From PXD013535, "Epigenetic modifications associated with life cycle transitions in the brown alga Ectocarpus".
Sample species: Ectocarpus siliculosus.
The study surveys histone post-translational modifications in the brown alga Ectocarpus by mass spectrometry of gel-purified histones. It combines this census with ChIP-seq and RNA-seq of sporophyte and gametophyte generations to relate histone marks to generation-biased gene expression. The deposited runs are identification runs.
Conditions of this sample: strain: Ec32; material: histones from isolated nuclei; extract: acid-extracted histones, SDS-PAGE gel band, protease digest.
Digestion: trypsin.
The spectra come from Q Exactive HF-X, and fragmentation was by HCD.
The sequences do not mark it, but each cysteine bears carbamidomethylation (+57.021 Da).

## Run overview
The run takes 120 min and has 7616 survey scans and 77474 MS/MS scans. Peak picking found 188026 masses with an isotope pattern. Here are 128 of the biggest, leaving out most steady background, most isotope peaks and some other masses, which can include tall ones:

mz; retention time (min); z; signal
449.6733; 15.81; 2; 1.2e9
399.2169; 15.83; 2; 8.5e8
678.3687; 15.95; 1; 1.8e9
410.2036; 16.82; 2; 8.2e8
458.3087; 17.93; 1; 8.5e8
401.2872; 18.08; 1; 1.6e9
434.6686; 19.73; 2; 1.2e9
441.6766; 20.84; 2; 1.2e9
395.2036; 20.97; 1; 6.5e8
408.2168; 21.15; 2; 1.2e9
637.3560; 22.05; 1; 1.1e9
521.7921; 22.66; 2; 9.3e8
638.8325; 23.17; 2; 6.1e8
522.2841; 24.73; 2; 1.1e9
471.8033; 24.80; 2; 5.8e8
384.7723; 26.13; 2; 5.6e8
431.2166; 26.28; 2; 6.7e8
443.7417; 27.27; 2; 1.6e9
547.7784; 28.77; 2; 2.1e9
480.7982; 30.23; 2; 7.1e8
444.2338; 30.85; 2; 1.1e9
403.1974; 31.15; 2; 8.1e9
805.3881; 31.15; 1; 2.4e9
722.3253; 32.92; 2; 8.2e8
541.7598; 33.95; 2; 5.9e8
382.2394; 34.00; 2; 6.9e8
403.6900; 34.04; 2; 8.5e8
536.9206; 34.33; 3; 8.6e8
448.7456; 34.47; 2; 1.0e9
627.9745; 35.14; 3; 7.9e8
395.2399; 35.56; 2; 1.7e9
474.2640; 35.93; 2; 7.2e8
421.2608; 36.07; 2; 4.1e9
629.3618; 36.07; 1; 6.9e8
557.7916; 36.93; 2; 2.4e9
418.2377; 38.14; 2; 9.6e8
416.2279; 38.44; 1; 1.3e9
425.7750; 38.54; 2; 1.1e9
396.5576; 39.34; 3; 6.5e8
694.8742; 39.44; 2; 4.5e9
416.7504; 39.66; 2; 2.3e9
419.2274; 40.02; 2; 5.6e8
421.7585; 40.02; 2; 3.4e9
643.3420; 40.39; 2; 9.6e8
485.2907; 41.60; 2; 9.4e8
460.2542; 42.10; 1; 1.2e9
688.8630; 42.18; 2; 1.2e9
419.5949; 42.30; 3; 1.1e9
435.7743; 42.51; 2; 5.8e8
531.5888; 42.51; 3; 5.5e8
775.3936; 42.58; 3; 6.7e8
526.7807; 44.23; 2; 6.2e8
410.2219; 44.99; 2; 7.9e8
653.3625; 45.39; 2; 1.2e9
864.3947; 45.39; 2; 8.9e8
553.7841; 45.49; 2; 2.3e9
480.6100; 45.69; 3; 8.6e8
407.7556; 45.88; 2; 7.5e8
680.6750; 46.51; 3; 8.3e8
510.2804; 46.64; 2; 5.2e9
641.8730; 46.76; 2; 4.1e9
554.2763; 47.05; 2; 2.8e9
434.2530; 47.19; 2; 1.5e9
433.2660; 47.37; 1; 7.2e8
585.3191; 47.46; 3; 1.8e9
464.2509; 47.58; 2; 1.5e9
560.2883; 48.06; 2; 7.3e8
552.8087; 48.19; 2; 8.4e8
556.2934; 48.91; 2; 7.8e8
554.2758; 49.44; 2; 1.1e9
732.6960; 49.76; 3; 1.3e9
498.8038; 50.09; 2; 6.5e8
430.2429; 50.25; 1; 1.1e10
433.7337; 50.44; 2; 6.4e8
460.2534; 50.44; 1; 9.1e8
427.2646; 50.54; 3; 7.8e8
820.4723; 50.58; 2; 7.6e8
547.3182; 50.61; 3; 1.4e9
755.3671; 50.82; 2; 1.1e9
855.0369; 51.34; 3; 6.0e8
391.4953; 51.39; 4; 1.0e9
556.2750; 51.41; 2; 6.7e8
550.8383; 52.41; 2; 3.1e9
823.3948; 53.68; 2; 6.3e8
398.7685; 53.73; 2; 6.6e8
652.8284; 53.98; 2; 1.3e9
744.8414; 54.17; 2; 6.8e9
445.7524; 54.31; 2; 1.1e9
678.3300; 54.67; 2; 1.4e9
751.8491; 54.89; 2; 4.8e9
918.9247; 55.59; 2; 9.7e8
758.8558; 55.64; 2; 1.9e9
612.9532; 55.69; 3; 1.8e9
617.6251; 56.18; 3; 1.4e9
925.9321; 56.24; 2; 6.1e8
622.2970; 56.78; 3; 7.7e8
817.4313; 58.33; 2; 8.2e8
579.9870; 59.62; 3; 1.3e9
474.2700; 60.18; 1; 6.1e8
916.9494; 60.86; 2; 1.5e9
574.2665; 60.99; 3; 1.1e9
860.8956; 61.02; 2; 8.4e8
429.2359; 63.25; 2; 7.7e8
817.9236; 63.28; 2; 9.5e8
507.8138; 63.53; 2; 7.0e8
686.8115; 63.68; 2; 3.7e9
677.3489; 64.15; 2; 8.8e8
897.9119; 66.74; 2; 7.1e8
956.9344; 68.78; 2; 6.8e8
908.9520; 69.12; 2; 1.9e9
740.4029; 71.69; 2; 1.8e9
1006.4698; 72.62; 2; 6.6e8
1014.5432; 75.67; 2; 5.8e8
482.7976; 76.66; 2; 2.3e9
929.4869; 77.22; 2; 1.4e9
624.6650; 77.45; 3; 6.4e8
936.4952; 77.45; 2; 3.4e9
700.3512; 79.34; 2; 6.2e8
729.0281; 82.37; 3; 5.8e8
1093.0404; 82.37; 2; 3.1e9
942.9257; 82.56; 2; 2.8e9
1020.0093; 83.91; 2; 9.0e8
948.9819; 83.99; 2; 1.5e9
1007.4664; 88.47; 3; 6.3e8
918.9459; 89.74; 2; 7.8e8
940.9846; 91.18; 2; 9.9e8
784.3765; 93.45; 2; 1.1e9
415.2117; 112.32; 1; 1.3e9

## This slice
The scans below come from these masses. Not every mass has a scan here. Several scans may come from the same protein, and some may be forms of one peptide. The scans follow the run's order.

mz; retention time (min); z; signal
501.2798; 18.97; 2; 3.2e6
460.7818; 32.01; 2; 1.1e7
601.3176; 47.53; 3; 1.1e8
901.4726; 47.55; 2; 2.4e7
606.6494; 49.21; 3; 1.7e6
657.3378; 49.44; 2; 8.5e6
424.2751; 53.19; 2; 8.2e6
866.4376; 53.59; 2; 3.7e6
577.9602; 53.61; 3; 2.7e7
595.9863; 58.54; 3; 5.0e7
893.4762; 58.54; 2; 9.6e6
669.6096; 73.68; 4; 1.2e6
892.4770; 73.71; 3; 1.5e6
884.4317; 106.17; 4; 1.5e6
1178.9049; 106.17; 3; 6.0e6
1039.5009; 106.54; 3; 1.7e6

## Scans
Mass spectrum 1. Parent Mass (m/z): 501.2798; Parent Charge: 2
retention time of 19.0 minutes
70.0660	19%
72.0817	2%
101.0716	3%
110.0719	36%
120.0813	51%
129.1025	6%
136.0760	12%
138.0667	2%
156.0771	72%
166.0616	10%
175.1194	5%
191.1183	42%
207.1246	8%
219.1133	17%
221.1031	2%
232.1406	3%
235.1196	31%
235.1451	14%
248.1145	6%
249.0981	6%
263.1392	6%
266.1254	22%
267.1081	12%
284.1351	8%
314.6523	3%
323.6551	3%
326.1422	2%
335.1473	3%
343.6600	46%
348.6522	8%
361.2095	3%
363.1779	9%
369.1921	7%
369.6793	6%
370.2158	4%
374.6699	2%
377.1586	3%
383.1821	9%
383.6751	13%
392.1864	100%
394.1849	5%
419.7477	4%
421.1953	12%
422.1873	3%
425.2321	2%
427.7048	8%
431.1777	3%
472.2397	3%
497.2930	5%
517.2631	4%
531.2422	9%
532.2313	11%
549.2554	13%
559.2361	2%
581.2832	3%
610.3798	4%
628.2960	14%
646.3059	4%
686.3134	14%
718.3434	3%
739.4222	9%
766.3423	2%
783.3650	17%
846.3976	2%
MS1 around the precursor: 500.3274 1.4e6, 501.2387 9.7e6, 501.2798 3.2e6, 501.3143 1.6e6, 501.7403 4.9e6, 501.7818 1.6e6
Peaks accounted for: y1 175.1194; y2 232.1406; y4 497.2930; y5 610.3798; y6 739.4222; y6++ 370.2158; y7++ 419.7477; b2 263.1392; b3 392.1864; y6-H2O++ 361.2095; a2 235.1451; imm V 72.0817; imm H 110.0719; imm Y 136.0760
Peptide: YVEIKHGR
Confidence in the match: very high

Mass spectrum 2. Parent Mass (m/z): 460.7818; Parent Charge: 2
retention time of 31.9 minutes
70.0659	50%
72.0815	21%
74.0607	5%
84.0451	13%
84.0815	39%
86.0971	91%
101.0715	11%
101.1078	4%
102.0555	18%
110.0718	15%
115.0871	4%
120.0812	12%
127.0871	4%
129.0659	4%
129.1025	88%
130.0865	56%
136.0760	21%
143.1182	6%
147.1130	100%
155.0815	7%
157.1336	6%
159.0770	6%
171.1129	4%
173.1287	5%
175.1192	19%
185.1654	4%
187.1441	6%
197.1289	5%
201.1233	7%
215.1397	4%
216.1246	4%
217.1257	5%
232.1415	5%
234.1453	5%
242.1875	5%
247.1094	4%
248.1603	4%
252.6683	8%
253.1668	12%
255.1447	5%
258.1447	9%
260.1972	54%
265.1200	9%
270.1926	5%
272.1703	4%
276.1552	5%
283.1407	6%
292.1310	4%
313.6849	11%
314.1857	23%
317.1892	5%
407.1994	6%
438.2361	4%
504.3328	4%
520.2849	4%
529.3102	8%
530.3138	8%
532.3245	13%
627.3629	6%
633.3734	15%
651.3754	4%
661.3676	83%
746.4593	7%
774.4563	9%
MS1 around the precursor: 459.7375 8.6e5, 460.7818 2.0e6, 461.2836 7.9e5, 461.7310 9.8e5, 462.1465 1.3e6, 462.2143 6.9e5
Peaks accounted for: y1 147.1130; y2 260.1972; y5 651.3754; b2 270.1926; b4 532.3245; b5 661.3676; b6 774.4563; y1-H2O 129.1025; y1-NH3 130.0865; y2-H2O 242.1875; b2-NH3 253.1668; a4 504.3328; a5 633.3734; a6 746.4593; imm V 72.0815; imm E-H2O 84.0451; imm K-NH3 84.0815; imm L/I 86.0971; imm K 101.1078; imm E 102.0555; imm Y 136.0760
Peptide: LRYVEIK
Confidence in the match: high

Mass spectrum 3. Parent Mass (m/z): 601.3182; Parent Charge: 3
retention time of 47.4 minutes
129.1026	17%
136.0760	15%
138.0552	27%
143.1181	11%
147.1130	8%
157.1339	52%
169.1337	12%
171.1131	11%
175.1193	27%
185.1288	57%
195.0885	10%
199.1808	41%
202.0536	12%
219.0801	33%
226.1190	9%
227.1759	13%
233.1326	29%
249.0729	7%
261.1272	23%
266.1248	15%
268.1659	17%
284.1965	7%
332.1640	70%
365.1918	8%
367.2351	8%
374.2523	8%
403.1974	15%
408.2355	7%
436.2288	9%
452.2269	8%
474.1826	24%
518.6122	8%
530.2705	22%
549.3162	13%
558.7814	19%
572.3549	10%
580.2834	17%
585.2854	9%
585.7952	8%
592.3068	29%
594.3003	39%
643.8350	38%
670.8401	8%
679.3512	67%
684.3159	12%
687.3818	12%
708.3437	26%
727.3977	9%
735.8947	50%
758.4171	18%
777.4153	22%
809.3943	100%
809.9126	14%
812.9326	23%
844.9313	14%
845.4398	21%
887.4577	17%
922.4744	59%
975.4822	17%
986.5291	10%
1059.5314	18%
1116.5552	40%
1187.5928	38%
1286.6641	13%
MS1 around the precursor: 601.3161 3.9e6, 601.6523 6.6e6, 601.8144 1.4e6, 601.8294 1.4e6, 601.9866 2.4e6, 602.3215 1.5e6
Peaks accounted for: y1 175.1193; y3 452.2269; y4 580.2834; y5 708.3437; y6 809.3943; y7 922.4744; y8 1059.5314; y8++ 530.2705; y9 1116.5552; y9++ 558.7814; y10 1187.5928; y10++ 594.3003; y11 1286.6641; y11++ 643.8350; y12++ 679.3512; y13++ 735.8947; y15++ 844.9313; b2 185.1288; b3 332.1640; y12-NH3++ 670.8401; y15-CH4SO++ 812.9326; b3-CH4SO 268.1659; a2 157.1339; internal AV-CO 143.1181; internal AV 171.1131; internal GH 195.0885; internal AM[+15.9949] 219.0801; internal M[+15.9949]L-CO 233.1326; internal M[+15.9949]L 261.1272; internal AGH 266.1248; internal LAV 284.1965; internal VAGH 365.1918; imm Y 136.0760; y15++ iso1 845.4398
Peptide: IAM[+15.9949]LAVAGHLTQQNYR
Confidence in the match: very high

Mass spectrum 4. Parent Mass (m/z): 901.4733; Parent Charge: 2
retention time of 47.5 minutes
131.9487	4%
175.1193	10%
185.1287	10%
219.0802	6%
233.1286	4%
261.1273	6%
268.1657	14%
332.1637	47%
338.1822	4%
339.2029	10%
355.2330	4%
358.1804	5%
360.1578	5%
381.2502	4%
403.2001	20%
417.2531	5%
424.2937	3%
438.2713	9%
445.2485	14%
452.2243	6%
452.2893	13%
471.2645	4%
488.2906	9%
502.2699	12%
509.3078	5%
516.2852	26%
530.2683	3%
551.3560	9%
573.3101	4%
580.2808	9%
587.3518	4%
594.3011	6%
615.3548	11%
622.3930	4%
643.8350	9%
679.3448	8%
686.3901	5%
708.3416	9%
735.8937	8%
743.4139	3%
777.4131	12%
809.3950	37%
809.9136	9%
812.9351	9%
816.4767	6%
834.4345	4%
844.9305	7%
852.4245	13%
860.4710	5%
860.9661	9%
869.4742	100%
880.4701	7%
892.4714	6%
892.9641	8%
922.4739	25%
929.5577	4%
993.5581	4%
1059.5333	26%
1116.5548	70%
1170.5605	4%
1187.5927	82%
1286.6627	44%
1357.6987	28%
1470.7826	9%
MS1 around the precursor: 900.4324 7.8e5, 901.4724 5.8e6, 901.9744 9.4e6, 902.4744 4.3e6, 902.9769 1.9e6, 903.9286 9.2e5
The same neutral mass as scan 3, in a different charge state and at about the same time. Shared peaks include scan 3's y8++, y9, y10, y10++, y11, y11++, y13++ and y15++.
Peaks accounted for: y1 175.1193; y2 338.1822; y3 452.2243; y4 580.2808; y5 708.3416; y6 809.3950; y7 922.4739; y8 1059.5333; y8++ 530.2683; y9 1116.5548; y10 1187.5927; y10++ 594.3011; y11 1286.6627; y11++ 643.8350; y12 1357.6987; y13 1470.7826; y13++ 735.8937; y15++ 844.9305; b2 185.1287; b3 332.1637; b4 445.2485; b5 516.2852; b6 615.3548; b7 686.3901; b8 743.4139; b9 880.4701; b10 993.5581; y10-NH3 1170.5605; y15-CH4SO++ 812.9351; b3-CH4SO 268.1657; b4-CH4SO 381.2502; b5-CH4SO 452.2893; b6-CH4SO 551.3560; b7-CH4SO 622.3930; b9-CH4SO 816.4767; b10-CH4SO 929.5577; a4 417.2531; a5 488.2906; parent-CH4SO++ 869.4742; parent-H2O++ 892.4714; parent-NH3++ 892.9641; internal AM[+15.9949] 219.0802; internal M[+15.9949]L 261.1273; internal LAVA 355.2330; internal AM[+15.9949]LA 403.2001
Peptide: IAM[+15.9949]LAVAGHLTQQNYR
Confidence in the match: very high

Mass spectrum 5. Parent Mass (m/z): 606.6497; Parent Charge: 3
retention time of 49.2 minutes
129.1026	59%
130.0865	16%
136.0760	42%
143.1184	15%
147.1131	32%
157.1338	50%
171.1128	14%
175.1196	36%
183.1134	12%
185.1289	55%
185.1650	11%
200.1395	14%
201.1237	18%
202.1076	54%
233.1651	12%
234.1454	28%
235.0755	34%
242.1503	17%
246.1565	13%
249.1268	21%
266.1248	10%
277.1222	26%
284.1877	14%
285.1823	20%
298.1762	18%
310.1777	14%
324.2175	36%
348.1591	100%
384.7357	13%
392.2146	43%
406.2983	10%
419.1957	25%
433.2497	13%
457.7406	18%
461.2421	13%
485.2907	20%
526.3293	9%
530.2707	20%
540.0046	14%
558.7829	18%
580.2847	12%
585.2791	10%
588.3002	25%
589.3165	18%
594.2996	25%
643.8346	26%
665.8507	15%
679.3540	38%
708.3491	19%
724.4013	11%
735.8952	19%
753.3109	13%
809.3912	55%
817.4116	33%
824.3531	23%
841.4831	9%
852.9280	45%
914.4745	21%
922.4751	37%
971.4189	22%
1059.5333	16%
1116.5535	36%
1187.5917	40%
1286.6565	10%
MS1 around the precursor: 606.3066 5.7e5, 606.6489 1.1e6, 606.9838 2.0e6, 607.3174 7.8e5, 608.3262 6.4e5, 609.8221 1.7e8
Against scan 3, the neutral mass is about 15.99 Da heavier. Recurring here: scan 3's y9, y9++, y10, y10++, y11, y11++, y12++ and y13++. Shifted by that mass, divided by the ion's charge: scan 3's b3 to 348.1591, y15++ to 852.9280.
Peaks accounted for: y1 175.1196; y4 580.2847; y5 708.3491; y6 809.3912; y7 922.4751; y8 1059.5333; y8++ 530.2707; y9 1116.5535; y9++ 558.7829; y10 1187.5917; y10++ 594.2996; y11 1286.6565; y11++ 643.8346; y12++ 679.3540; y13++ 735.8952; y14++ 817.4116; y15++ 852.9280; b2 185.1289; b3 348.1591; b4 461.2421; a2 157.1338; a4 433.2497; internal AV-CO 143.1184; internal AV 171.1128; internal AM[+31.9898] 235.0755; internal AVA 242.1503; internal M[+31.9898]L-CO 249.1268; internal AGH 266.1248; internal M[+31.9898]L 277.1222; internal AM[+31.9898]LA 419.1957; imm Y 136.0760
Peptide: IAM[+31.9898]LAVAGHLTQQNYR
Confidence in the match: high

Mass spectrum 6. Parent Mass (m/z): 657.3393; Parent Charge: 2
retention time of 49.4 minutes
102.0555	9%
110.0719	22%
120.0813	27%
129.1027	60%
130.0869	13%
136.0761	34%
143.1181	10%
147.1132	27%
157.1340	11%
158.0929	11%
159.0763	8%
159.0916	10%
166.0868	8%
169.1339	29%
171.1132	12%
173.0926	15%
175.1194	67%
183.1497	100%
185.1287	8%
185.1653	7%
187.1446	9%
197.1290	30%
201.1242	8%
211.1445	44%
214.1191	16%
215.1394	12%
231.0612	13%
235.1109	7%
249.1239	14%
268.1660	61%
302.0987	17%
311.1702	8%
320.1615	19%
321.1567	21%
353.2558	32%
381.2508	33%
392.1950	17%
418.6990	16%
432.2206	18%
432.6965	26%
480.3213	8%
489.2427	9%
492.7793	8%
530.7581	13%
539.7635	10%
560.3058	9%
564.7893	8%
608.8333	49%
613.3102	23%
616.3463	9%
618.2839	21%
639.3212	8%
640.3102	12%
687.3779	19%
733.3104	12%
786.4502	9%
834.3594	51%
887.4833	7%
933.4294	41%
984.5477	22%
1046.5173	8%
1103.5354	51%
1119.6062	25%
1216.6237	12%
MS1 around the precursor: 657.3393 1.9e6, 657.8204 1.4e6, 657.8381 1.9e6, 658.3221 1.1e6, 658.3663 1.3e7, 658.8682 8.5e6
Peaks accounted for: y1 175.1194; y3 432.2206; y5 618.2839; y6 733.3104; y7 834.3594; y8 933.4294; y9 1046.5173; y10 1103.5354; y11 1216.6237; b2 211.1445; b3 268.1660; b4 381.2508; b5 480.3213; y1-NH3 158.0929; a2 183.1497; a4 353.2558; internal DAD 302.0987; imm E 102.0555
Peptide: PLGLVTDADQER
Confidence in the match: very high

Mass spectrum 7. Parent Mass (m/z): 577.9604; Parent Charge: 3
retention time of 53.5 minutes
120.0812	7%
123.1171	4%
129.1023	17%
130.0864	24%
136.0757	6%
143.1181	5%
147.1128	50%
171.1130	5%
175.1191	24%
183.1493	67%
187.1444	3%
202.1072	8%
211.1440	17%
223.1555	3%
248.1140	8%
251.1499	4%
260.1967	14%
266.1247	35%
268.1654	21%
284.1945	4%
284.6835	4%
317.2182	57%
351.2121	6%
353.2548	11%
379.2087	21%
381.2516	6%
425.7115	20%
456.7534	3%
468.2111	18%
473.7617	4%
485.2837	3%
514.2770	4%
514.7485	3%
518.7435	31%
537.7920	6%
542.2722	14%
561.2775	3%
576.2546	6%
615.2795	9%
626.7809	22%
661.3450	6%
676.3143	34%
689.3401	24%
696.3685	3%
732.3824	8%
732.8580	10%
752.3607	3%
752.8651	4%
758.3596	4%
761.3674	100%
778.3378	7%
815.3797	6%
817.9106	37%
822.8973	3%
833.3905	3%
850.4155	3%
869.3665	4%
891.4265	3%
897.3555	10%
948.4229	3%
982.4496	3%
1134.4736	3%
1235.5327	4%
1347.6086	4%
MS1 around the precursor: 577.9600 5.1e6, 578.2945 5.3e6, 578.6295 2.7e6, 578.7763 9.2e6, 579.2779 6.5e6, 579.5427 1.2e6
Relative to scan 6, this peptide measures about 418.20 Da heavier. Shared peaks include that scan's b2, b3, b4 and y1. Moved by the same mass: that scan's y3 to 850.4155 (y6 here).
Peaks accounted for: y1 175.1191; y6 850.4155; y6++ 425.7115; y8++ 518.7435; y9++ 576.2546; y10++ 626.7809; y11++ 676.3143; y12++ 732.8580; y13++ 761.3674; y14++ 817.9106; b2 211.1440; b3 268.1654; b4 381.2516; y6-NH3 833.3905; y7-NH3 948.4229; y9-NH3 1134.4736; y10-NH3 1235.5327; y13-H2O++ 752.3607; a2 183.1493; a4 353.2548; internal LG-CO 143.1181; internal LG 171.1130; internal LGL 284.1945; internal QERF 561.2775; imm F 120.0812; y13-H2O++ iso1 752.8651
Peptide: PLGLVTDADQERFDR
Confidence in the match: very high

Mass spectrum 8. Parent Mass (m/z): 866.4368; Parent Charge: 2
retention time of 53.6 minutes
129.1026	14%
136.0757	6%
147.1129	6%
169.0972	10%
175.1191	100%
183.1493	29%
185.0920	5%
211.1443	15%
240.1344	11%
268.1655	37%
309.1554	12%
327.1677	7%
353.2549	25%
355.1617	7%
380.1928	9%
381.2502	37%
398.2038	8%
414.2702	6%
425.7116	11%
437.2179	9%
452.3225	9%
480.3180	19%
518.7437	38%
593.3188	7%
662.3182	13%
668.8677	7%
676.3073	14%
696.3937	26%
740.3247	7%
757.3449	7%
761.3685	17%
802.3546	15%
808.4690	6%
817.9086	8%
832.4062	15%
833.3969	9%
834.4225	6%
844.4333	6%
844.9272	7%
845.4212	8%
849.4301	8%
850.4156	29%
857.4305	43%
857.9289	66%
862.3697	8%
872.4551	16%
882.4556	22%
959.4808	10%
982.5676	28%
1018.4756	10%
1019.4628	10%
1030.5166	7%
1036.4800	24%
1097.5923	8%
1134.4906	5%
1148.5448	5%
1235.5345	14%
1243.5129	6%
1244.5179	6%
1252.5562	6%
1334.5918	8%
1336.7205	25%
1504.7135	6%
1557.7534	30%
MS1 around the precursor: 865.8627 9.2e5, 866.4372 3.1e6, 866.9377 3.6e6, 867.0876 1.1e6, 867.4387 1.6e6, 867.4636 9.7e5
The same neutral mass as scan 7, at another charge and at about the same time. Shared peaks include scan 7's b2, b3, b4, y1, y6, y8++, y13++ and y14++.
Peaks accounted for: y1 175.1191; y3 437.2179; y4 593.3188; y6 850.4156; y8 1036.4800; y8++ 518.7437; y10 1252.5562; y13++ 761.3685; y14++ 817.9086; b2 211.1443; b3 268.1655; b4 381.2502; b5 480.3180; b7 696.3937; b9 882.4556; b14 1557.7534; y6-H2O 832.4062; y6-NH3 833.3969; y8-H2O 1018.4756; y8-NH3 1019.4628; y9-NH3 1134.4906; y10-NH3 1235.5345; y11-NH3 1334.5918; y13-NH3 1504.7135; a2 183.1493; a4 353.2549; a5 452.3225; parent-H2O++ 857.4305; parent-NH3++ 857.9289
Peptide: PLGLVTDADQERFDR
Confidence in the match: very high

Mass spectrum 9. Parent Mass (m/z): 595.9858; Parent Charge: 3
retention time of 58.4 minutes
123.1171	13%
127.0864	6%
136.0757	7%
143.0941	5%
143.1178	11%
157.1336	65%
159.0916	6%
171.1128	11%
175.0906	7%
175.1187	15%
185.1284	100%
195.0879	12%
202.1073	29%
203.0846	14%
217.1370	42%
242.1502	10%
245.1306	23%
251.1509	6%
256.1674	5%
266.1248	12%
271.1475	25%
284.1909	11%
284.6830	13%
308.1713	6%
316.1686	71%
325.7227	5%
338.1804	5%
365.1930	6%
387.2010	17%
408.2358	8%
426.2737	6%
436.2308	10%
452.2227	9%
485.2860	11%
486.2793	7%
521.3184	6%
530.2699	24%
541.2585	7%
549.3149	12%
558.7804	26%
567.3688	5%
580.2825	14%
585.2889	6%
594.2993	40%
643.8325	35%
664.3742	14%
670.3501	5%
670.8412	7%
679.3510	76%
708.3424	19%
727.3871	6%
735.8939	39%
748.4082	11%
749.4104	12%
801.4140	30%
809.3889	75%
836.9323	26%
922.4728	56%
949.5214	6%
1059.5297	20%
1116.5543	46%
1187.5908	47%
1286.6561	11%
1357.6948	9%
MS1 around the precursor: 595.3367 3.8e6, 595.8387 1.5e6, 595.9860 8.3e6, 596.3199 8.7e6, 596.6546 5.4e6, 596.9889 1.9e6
Compared with scan 4, this peptide measures about 16.00 Da lighter. Recurring here: that scan's y8++, y9, y10, y10++, y11, y11++, y12 and y13++. Shifted by that mass, divided by the ion's charge: scan 4's b3 to 316.1686, y15++ to 836.9323.
Peaks accounted for: y1 175.1187; y2 338.1804; y3 452.2227; y4 580.2825; y5 708.3424; y6 809.3889; y7 922.4728; y8 1059.5297; y8++ 530.2699; y9 1116.5543; y9++ 558.7804; y10 1187.5908; y10++ 594.2993; y11 1286.6561; y11++ 643.8325; y12 1357.6948; y12++ 679.3510; y13++ 735.8939; y14++ 801.4140; y15++ 836.9323; b2 185.1284; b3 316.1686; y10-H2O++ 585.2889; y12-H2O++ 670.3501; y12-NH3++ 670.8412; y13-NH3++ 727.3871; a2 157.1336; internal AV-CO 143.1178; internal AV 171.1128; internal AM-CO 175.0906; internal GH 195.0879; internal AM 203.0846; internal ML-CO 217.1370; internal AVA 242.1502; internal ML 245.1306; internal HL 251.1509; internal AGH 266.1248; internal GHL 308.1713; internal VAGH 365.1930; imm Y 136.0757
Peptide: IAMLAVAGHLTQQNYR
Confidence in the match: very high

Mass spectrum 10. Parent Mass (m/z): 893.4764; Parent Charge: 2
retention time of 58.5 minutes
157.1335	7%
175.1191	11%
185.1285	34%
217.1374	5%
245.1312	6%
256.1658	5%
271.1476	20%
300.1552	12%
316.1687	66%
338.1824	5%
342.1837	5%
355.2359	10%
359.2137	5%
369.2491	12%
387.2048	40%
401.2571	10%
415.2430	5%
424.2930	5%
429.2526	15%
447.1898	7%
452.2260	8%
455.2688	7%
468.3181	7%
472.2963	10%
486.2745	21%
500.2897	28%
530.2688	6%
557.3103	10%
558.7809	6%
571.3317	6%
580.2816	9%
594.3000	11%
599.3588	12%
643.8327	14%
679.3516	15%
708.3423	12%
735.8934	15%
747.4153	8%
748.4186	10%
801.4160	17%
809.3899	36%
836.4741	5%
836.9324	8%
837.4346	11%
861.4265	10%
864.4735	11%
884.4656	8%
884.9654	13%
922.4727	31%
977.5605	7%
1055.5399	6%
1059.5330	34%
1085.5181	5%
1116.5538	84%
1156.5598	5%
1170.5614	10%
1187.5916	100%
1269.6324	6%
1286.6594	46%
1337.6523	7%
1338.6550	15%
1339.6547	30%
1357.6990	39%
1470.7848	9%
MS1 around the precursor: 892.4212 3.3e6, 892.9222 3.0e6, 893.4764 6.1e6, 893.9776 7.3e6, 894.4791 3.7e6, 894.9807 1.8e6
The same neutral mass as scan 9, at another charge and at about the same time. The peaks in common include that scan's y10++, y11, y11++, y12, y12++, y13++, y14++ and y15++.
Peaks accounted for: y1 175.1191; y2 338.1824; y3 452.2260; y4 580.2816; y5 708.3423; y6 809.3899; y7 922.4727; y8 1059.5330; y8++ 530.2688; y9 1116.5538; y9++ 558.7809; y10 1187.5916; y10++ 594.3000; y11 1286.6594; y11++ 643.8327; y12 1357.6990; y12++ 679.3516; y13 1470.7848; y13++ 735.8934; y14++ 801.4160; y15++ 836.9324; b2 185.1285; b3 316.1687; b4 429.2526; b5 500.2897; b6 599.3588; b9 864.4735; b10 977.5605; y10-NH3 1170.5614; y11-NH3 1269.6324; a2 157.1335; a4 401.2571; a5 472.2963; parent-H2O++ 884.4656; parent-NH3++ 884.9654; internal ML-CO 217.1374; internal ML 245.1312; internal LAVA 355.2359; internal AMLA 387.2048; y15++ iso1 837.4346
Peptide: IAMLAVAGHLTQQNYR
Confidence in the match: very high
Probable co-eluting peptide: LGEM[+15.9949]PADSGYPAYLGAR (2+, m/z 892.42): b3 300.1552; b4 447.1898; y7 747.4153; y13 1337.6523

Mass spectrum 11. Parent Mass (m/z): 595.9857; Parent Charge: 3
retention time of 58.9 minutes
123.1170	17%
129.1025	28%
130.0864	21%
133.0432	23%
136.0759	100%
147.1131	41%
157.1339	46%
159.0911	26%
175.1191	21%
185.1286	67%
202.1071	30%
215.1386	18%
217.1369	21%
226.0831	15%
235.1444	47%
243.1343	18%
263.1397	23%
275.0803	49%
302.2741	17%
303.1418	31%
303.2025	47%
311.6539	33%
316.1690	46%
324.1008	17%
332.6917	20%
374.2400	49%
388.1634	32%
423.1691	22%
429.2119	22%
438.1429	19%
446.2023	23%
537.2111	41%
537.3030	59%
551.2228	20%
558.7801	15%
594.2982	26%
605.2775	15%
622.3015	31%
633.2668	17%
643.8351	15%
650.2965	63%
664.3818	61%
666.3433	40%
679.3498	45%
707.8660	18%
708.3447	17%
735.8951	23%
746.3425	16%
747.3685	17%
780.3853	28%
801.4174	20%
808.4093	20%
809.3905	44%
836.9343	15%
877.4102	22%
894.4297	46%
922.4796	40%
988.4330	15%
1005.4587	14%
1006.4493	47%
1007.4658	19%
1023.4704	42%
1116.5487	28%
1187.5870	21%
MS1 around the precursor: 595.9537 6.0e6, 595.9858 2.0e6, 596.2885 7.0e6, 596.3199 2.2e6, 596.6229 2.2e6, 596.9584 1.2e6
The same precursor as scan 9 and at about the same time. Recurring here: scan 9's y9++, y10, y10++, y11++, y12++, y13++, y14++ and y15++.
Peaks accounted for: y1 175.1191; y5 708.3447; y6 809.3905; y7 922.4796; y9 1116.5487; y9++ 558.7801; y10 1187.5870; y10++ 594.2982; y11++ 643.8351; y12++ 679.3498; y13++ 735.8951; y14++ 801.4174; y15++ 836.9343; b2 185.1286; b3 316.1690; a2 157.1339; imm Y 136.0759
Peptide: IAMLAVAGHLTQQNYR
Confidence in the match: very high
Probable co-eluting peptide: VYCNILENNEYAGVK (3+, m/z 595.95): y1 147.1131; b2 263.1397; y3 303.2025; y4 374.2400; b3 423.1691; b4 537.2111; y5 537.3030; b5 650.2965; y6 666.3433; y7 780.3853; y8 894.4297; y9 1023.4704

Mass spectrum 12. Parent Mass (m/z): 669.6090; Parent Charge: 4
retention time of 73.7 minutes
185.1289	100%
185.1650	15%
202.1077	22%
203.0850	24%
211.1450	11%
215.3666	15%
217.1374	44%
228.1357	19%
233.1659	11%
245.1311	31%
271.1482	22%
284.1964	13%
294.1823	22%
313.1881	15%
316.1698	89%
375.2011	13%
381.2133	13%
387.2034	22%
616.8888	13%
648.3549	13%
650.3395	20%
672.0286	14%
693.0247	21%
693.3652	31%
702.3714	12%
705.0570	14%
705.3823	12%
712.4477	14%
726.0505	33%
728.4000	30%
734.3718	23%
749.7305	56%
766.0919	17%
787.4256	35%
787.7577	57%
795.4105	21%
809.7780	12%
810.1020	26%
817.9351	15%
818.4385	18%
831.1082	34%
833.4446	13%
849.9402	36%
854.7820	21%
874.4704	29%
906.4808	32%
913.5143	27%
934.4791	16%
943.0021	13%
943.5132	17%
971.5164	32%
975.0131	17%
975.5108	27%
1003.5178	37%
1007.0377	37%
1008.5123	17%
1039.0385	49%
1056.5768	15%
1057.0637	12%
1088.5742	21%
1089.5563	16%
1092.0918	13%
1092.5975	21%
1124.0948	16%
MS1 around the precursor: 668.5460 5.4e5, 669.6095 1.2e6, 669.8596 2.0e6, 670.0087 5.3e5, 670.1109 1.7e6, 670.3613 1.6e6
Compared with scan 10, this peptide measures about 889.47 Da heavier. Shared peaks include that scan's b2 and b3. Shifted by that mass, divided by the ion's charge: that scan's y8++ to 975.0131 (y16++ here), y9++ to 1003.5178 (y17++ here), y10++ to 1039.0385 (y18++ here), y11++ to 1088.5742 (y19++ here), y12++ to 1124.0948 (y20++ here).
Peaks accounted for: y2 294.1823; y3 381.2133; y7 795.4105; y14++ 849.9402; y15++ 906.4808; y16++ 975.0131; y16+++ 650.3395; y17++ 1003.5178; y18++ 1039.0385; y18+++ 693.0247; y19++ 1088.5742; y19+++ 726.0505; y20++ 1124.0948; y20+++ 749.7305; y21+++ 787.4256; y22+++ 831.1082; y23+++ 854.7820; b2 185.1289; b3 316.1698; y14-CH4SO++ 817.9351; y17-CH4SO++ 971.5164; y18-CH4SO++ 1007.0377; y19-CH4SO++ 1056.5768; y20-CH4SO++ 1092.0918; internal AM 203.0850; internal LP 211.1450; internal ML-CO 217.1374; internal VAG 228.1357; internal ML 245.1311; internal LAV 284.1964; y18+++ iso1 693.3652; y21+++ iso1 787.7577; y14-CH4SO++ iso1 818.4385; y16++ iso1 975.5108; y20-CH4SO++ iso1 1092.5975
Peptide: IAMLAVAGHLTQQNYRLPGM[+15.9949]LSFK
Confidence in the match: very high

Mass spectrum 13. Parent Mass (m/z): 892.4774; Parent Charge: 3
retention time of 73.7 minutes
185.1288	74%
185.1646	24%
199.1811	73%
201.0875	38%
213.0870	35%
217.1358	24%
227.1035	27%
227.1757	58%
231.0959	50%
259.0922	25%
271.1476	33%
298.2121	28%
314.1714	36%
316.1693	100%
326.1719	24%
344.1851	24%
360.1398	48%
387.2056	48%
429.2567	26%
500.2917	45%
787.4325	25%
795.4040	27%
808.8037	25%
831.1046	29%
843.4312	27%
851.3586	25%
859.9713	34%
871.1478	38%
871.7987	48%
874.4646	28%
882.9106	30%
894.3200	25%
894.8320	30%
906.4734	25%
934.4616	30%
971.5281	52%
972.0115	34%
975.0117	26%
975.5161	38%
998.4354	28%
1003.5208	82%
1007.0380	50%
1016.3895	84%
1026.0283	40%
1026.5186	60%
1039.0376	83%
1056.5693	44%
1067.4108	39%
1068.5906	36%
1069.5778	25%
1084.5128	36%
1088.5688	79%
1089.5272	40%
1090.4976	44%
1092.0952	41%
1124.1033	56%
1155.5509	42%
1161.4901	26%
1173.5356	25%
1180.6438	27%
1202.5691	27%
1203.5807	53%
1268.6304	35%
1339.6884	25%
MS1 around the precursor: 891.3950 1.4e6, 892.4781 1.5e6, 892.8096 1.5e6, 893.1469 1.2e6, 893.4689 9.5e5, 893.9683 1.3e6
Same neutral mass as scan 12, in a different charge state and at about the same time. Shared peaks include that scan's y7, y15++, y16++, y17++, y18++, y19++, y20++ and y22+++.
Peaks accounted for: y7 795.4040; y15++ 906.4734; y16++ 975.0117; y17++ 1003.5208; y18++ 1039.0376; y19++ 1088.5688; y20++ 1124.1033; y21++ 1180.6438; y22+++ 831.1046; b2 185.1288; b3 316.1693; b4 429.2567; b5 500.2917; y18-CH4SO++ 1007.0380; y19-CH4SO++ 1056.5693; y20-CH4SO++ 1092.0952; parent-CH4SO+++ 871.1478; internal AMLA 387.2056; y16++ iso1 975.5161
Peptide: IAMLAVAGHLTQQNYRLPGM[+15.9949]LSFK
Confidence in the match: high

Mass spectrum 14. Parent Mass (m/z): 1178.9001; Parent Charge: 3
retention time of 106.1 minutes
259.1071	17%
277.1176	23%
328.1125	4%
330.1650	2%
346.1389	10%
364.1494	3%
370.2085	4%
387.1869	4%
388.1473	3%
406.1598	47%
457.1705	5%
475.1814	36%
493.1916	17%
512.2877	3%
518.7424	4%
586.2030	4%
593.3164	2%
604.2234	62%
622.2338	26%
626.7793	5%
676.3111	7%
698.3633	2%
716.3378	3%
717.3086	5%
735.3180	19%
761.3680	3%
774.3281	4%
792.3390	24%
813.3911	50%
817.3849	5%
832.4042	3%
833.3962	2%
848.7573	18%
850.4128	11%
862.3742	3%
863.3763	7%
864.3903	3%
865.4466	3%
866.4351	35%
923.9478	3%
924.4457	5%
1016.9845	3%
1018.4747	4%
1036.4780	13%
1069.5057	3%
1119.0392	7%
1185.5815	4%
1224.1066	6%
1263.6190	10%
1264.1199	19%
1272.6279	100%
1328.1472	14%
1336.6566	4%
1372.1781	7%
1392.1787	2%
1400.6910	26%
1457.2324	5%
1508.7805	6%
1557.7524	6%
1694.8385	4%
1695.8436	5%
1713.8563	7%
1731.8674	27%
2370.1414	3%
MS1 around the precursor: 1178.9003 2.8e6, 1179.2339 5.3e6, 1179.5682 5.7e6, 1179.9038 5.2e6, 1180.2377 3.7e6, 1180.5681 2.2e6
Relative to scan 7, the neutral mass is about 1802.82 Da heavier. Recurring here: scan 7's y6, y8++, y10++, y11++ and y13++.
Peaks accounted for: y4 593.3164; y6 850.4128; y8 1036.4780; y8++ 518.7424; y10++ 626.7793; y11++ 676.3111; y13++ 761.3680; y15 1731.8674; y15++ 866.4351; y16++ 923.9478; y17++ 1016.9845; y19++ 1119.0392; y21++ 1224.1066; y22++ 1272.6279; y23++ 1336.6566; y24++ 1372.1781; y25++ 1400.6910; y26++ 1457.2324; b2 277.1176; b3 406.1598; b4 493.1916; b5 622.2338; b6 735.3180; b7 792.3390; b8 863.3763; y6-H2O 832.4042; y6-NH3 833.3962; y8-H2O 1018.4747; y15-H2O 1713.8563; y22-H2O++ 1263.6190; y22-NH3++ 1264.1199; y23-NH3++ 1328.1472; y25-NH3++ 1392.1787; b2-H2O 259.1071; b3-H2O 388.1473; b4-H2O 475.1814; b5-H2O 604.2234; b6-H2O 717.3086; b7-H2O 774.3281; internal SEI 330.1650; internal FES-H2O 346.1389; internal FES 364.1494; internal IGAQ 370.2085; internal SEIG 387.1869; internal PPIGF 512.2877; internal PPIGFW 698.3633; internal PIGFWD 716.3378; y16++ iso1 924.4457
Peptide: [+42.0106]-SFESEIGAQPPIGFWDPLGLVTDADQERFDR
Confidence in the match: very high

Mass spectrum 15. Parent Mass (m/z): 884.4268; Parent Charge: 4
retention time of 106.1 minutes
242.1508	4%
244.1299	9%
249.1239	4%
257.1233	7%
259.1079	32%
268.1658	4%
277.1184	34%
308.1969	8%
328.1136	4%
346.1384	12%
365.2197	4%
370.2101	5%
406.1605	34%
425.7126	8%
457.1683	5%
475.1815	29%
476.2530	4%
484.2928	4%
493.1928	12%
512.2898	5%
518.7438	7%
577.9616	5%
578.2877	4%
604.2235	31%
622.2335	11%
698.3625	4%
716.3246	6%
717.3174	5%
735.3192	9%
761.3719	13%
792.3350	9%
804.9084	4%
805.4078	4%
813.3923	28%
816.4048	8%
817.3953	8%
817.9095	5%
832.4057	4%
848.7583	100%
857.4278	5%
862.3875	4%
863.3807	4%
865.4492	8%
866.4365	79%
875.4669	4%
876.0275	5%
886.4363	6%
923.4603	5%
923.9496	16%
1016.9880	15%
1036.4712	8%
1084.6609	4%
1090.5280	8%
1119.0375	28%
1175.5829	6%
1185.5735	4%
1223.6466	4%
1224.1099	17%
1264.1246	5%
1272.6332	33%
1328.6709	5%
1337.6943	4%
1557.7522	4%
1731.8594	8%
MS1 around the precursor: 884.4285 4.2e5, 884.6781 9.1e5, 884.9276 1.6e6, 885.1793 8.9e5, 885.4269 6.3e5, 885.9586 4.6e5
Same neutral mass as scan 14, in a different charge state and at about the same time. Recurring here: that scan's y13++, y15, y15++, y16++, y17++, y19++, y21++ and y22++.
Peaks accounted for: y6++ 425.7126; y8 1036.4712; y8++ 518.7438; y13++ 761.3719; y14++ 817.9095; y15 1731.8594; y15++ 866.4365; y15+++ 577.9616; y16++ 923.9496; y17++ 1016.9880; y18++ 1090.5280; y19++ 1119.0375; y20++ 1175.5829; y21++ 1224.1099; y21+++ 816.4048; y22++ 1272.6332; y22+++ 848.7583; b2 277.1184; b3 406.1605; b4 493.1928; b5 622.2335; b6 735.3192; b7 792.3350; b8 863.3807; y6-H2O 832.4057; y15-H2O++ 857.4278; y22-NH3++ 1264.1246; b2-H2O 259.1079; b4-H2O 475.1815; b5-H2O 604.2235; b6-H2O 717.3174; a2 249.1239; internal IGA 242.1508; internal GAQ 257.1233; internal PIG 268.1658; internal PPI 308.1969; internal PPIG 365.2197; internal IGAQ 370.2101; internal PPIGF 512.2898; internal PPIGFW 698.3625
Peptide: [+42.0106]-SFESEIGAQPPIGFWDPLGLVTDADQERFDR
Confidence in the match: very high

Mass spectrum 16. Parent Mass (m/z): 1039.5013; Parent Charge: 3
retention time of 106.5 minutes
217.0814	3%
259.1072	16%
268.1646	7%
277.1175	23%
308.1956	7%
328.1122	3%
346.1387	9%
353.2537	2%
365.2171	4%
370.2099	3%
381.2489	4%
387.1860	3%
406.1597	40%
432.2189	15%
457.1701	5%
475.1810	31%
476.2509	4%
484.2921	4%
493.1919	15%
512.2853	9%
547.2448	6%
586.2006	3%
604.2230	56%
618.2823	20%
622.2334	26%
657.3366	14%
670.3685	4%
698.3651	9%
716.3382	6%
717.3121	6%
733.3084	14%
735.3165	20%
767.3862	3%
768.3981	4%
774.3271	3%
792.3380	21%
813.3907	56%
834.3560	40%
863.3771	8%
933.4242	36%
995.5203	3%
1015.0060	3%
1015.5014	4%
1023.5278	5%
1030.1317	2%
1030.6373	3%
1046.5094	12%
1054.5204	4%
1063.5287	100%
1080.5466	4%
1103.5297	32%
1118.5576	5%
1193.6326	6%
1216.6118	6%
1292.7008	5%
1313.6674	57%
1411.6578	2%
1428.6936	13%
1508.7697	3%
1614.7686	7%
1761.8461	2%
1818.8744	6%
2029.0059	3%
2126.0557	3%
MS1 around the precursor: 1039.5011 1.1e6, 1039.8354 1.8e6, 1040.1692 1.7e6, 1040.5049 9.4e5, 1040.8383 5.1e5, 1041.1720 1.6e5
Relative to scan 15, this peptide measures about 418.20 Da lighter. The peaks in common include that scan's b2, b3, b4, b5, b6, b7 and b8. Moved by the same mass, divided by the ion's charge: that scan's y8 to 618.2823 (y5 here), y15 to 1313.6674 (y12 here), y15++ to 657.3366 (y12++ here), y21++ to 1015.0060 (y18++ here), y22++ to 1063.5287 (y19++ here).
Peaks accounted for: y3 432.2189; y4 547.2448; y5 618.2823; y6 733.3084; y7 834.3560; y8 933.4242; y9 1046.5094; y10 1103.5297; y11 1216.6118; y12 1313.6674; y12++ 657.3366; y13 1428.6936; y14 1614.7686; y15 1761.8461; y16 1818.8744; y18 2029.0059; y18++ 1015.0060; y19 2126.0557; y19++ 1063.5287; b2 277.1175; b3 406.1597; b4 493.1919; b5 622.2334; b6 735.3165; b7 792.3380; b8 863.3771; y13-NH3 1411.6578; y19-H2O++ 1054.5204; y20-H2O++ 1118.5576; b2-H2O 259.1072; b4-H2O 475.1810; b5-H2O 604.2230; b6-H2O 717.3121; b7-H2O 774.3271; internal ES 217.0814; internal PIG 268.1646; internal PPI 308.1956; internal PPIG 365.2171; internal IGAQ 370.2099; internal PLGL 381.2489; internal SEIG 387.1860; internal PPIGF 512.2853; internal PPIGFW 698.3651; internal PIGFWD 716.3382; y18++ iso1 1015.5014
Peptide: [+42.0106]-SFESEIGAQPPIGFWDPLGLVTDADQER
Confidence in the match: very high

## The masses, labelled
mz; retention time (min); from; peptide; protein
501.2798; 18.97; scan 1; YVEIKHGR; LHCP6
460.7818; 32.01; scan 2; LRYVEIK; LHCP6
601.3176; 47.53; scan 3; IAM[+15.9949]LAVAGHLTQQNYR; LHCP6
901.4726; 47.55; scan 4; IAM[+15.9949]LAVAGHLTQQNYR; LHCP6
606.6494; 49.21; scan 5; IAM[+31.9898]LAVAGHLTQQNYR; LHCP6
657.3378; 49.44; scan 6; PLGLVTDADQER; LHCP6
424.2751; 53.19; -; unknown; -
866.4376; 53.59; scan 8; PLGLVTDADQERFDR; LHCP6
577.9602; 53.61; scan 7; PLGLVTDADQERFDR; LHCP6
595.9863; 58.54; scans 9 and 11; IAMLAVAGHLTQQNYR; LHCP6
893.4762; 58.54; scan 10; IAMLAVAGHLTQQNYR; LHCP6
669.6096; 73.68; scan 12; IAMLAVAGHLTQQNYRLPGM[+15.9949]LSFK; LHCP6
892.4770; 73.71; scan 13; IAMLAVAGHLTQQNYRLPGM[+15.9949]LSFK; LHCP6
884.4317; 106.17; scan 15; [+42.0106]-SFESEIGAQPPIGFWDPLGLVTDADQERFDR; LHCP6
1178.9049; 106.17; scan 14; [+42.0106]-SFESEIGAQPPIGFWDPLGLVTDADQERFDR; LHCP6
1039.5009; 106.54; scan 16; [+42.0106]-SFESEIGAQPPIGFWDPLGLVTDADQER; LHCP6

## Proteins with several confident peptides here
- Scans 1, 2, 3, 4, 5, 6, 7, 8, 9, 10, 11, 12, 13, 14, 15 and 16: 8 peptides of Light harvesting complex protein (LHCP6, D7FNP8). These scans cover residues 2-66 of its 179 residues.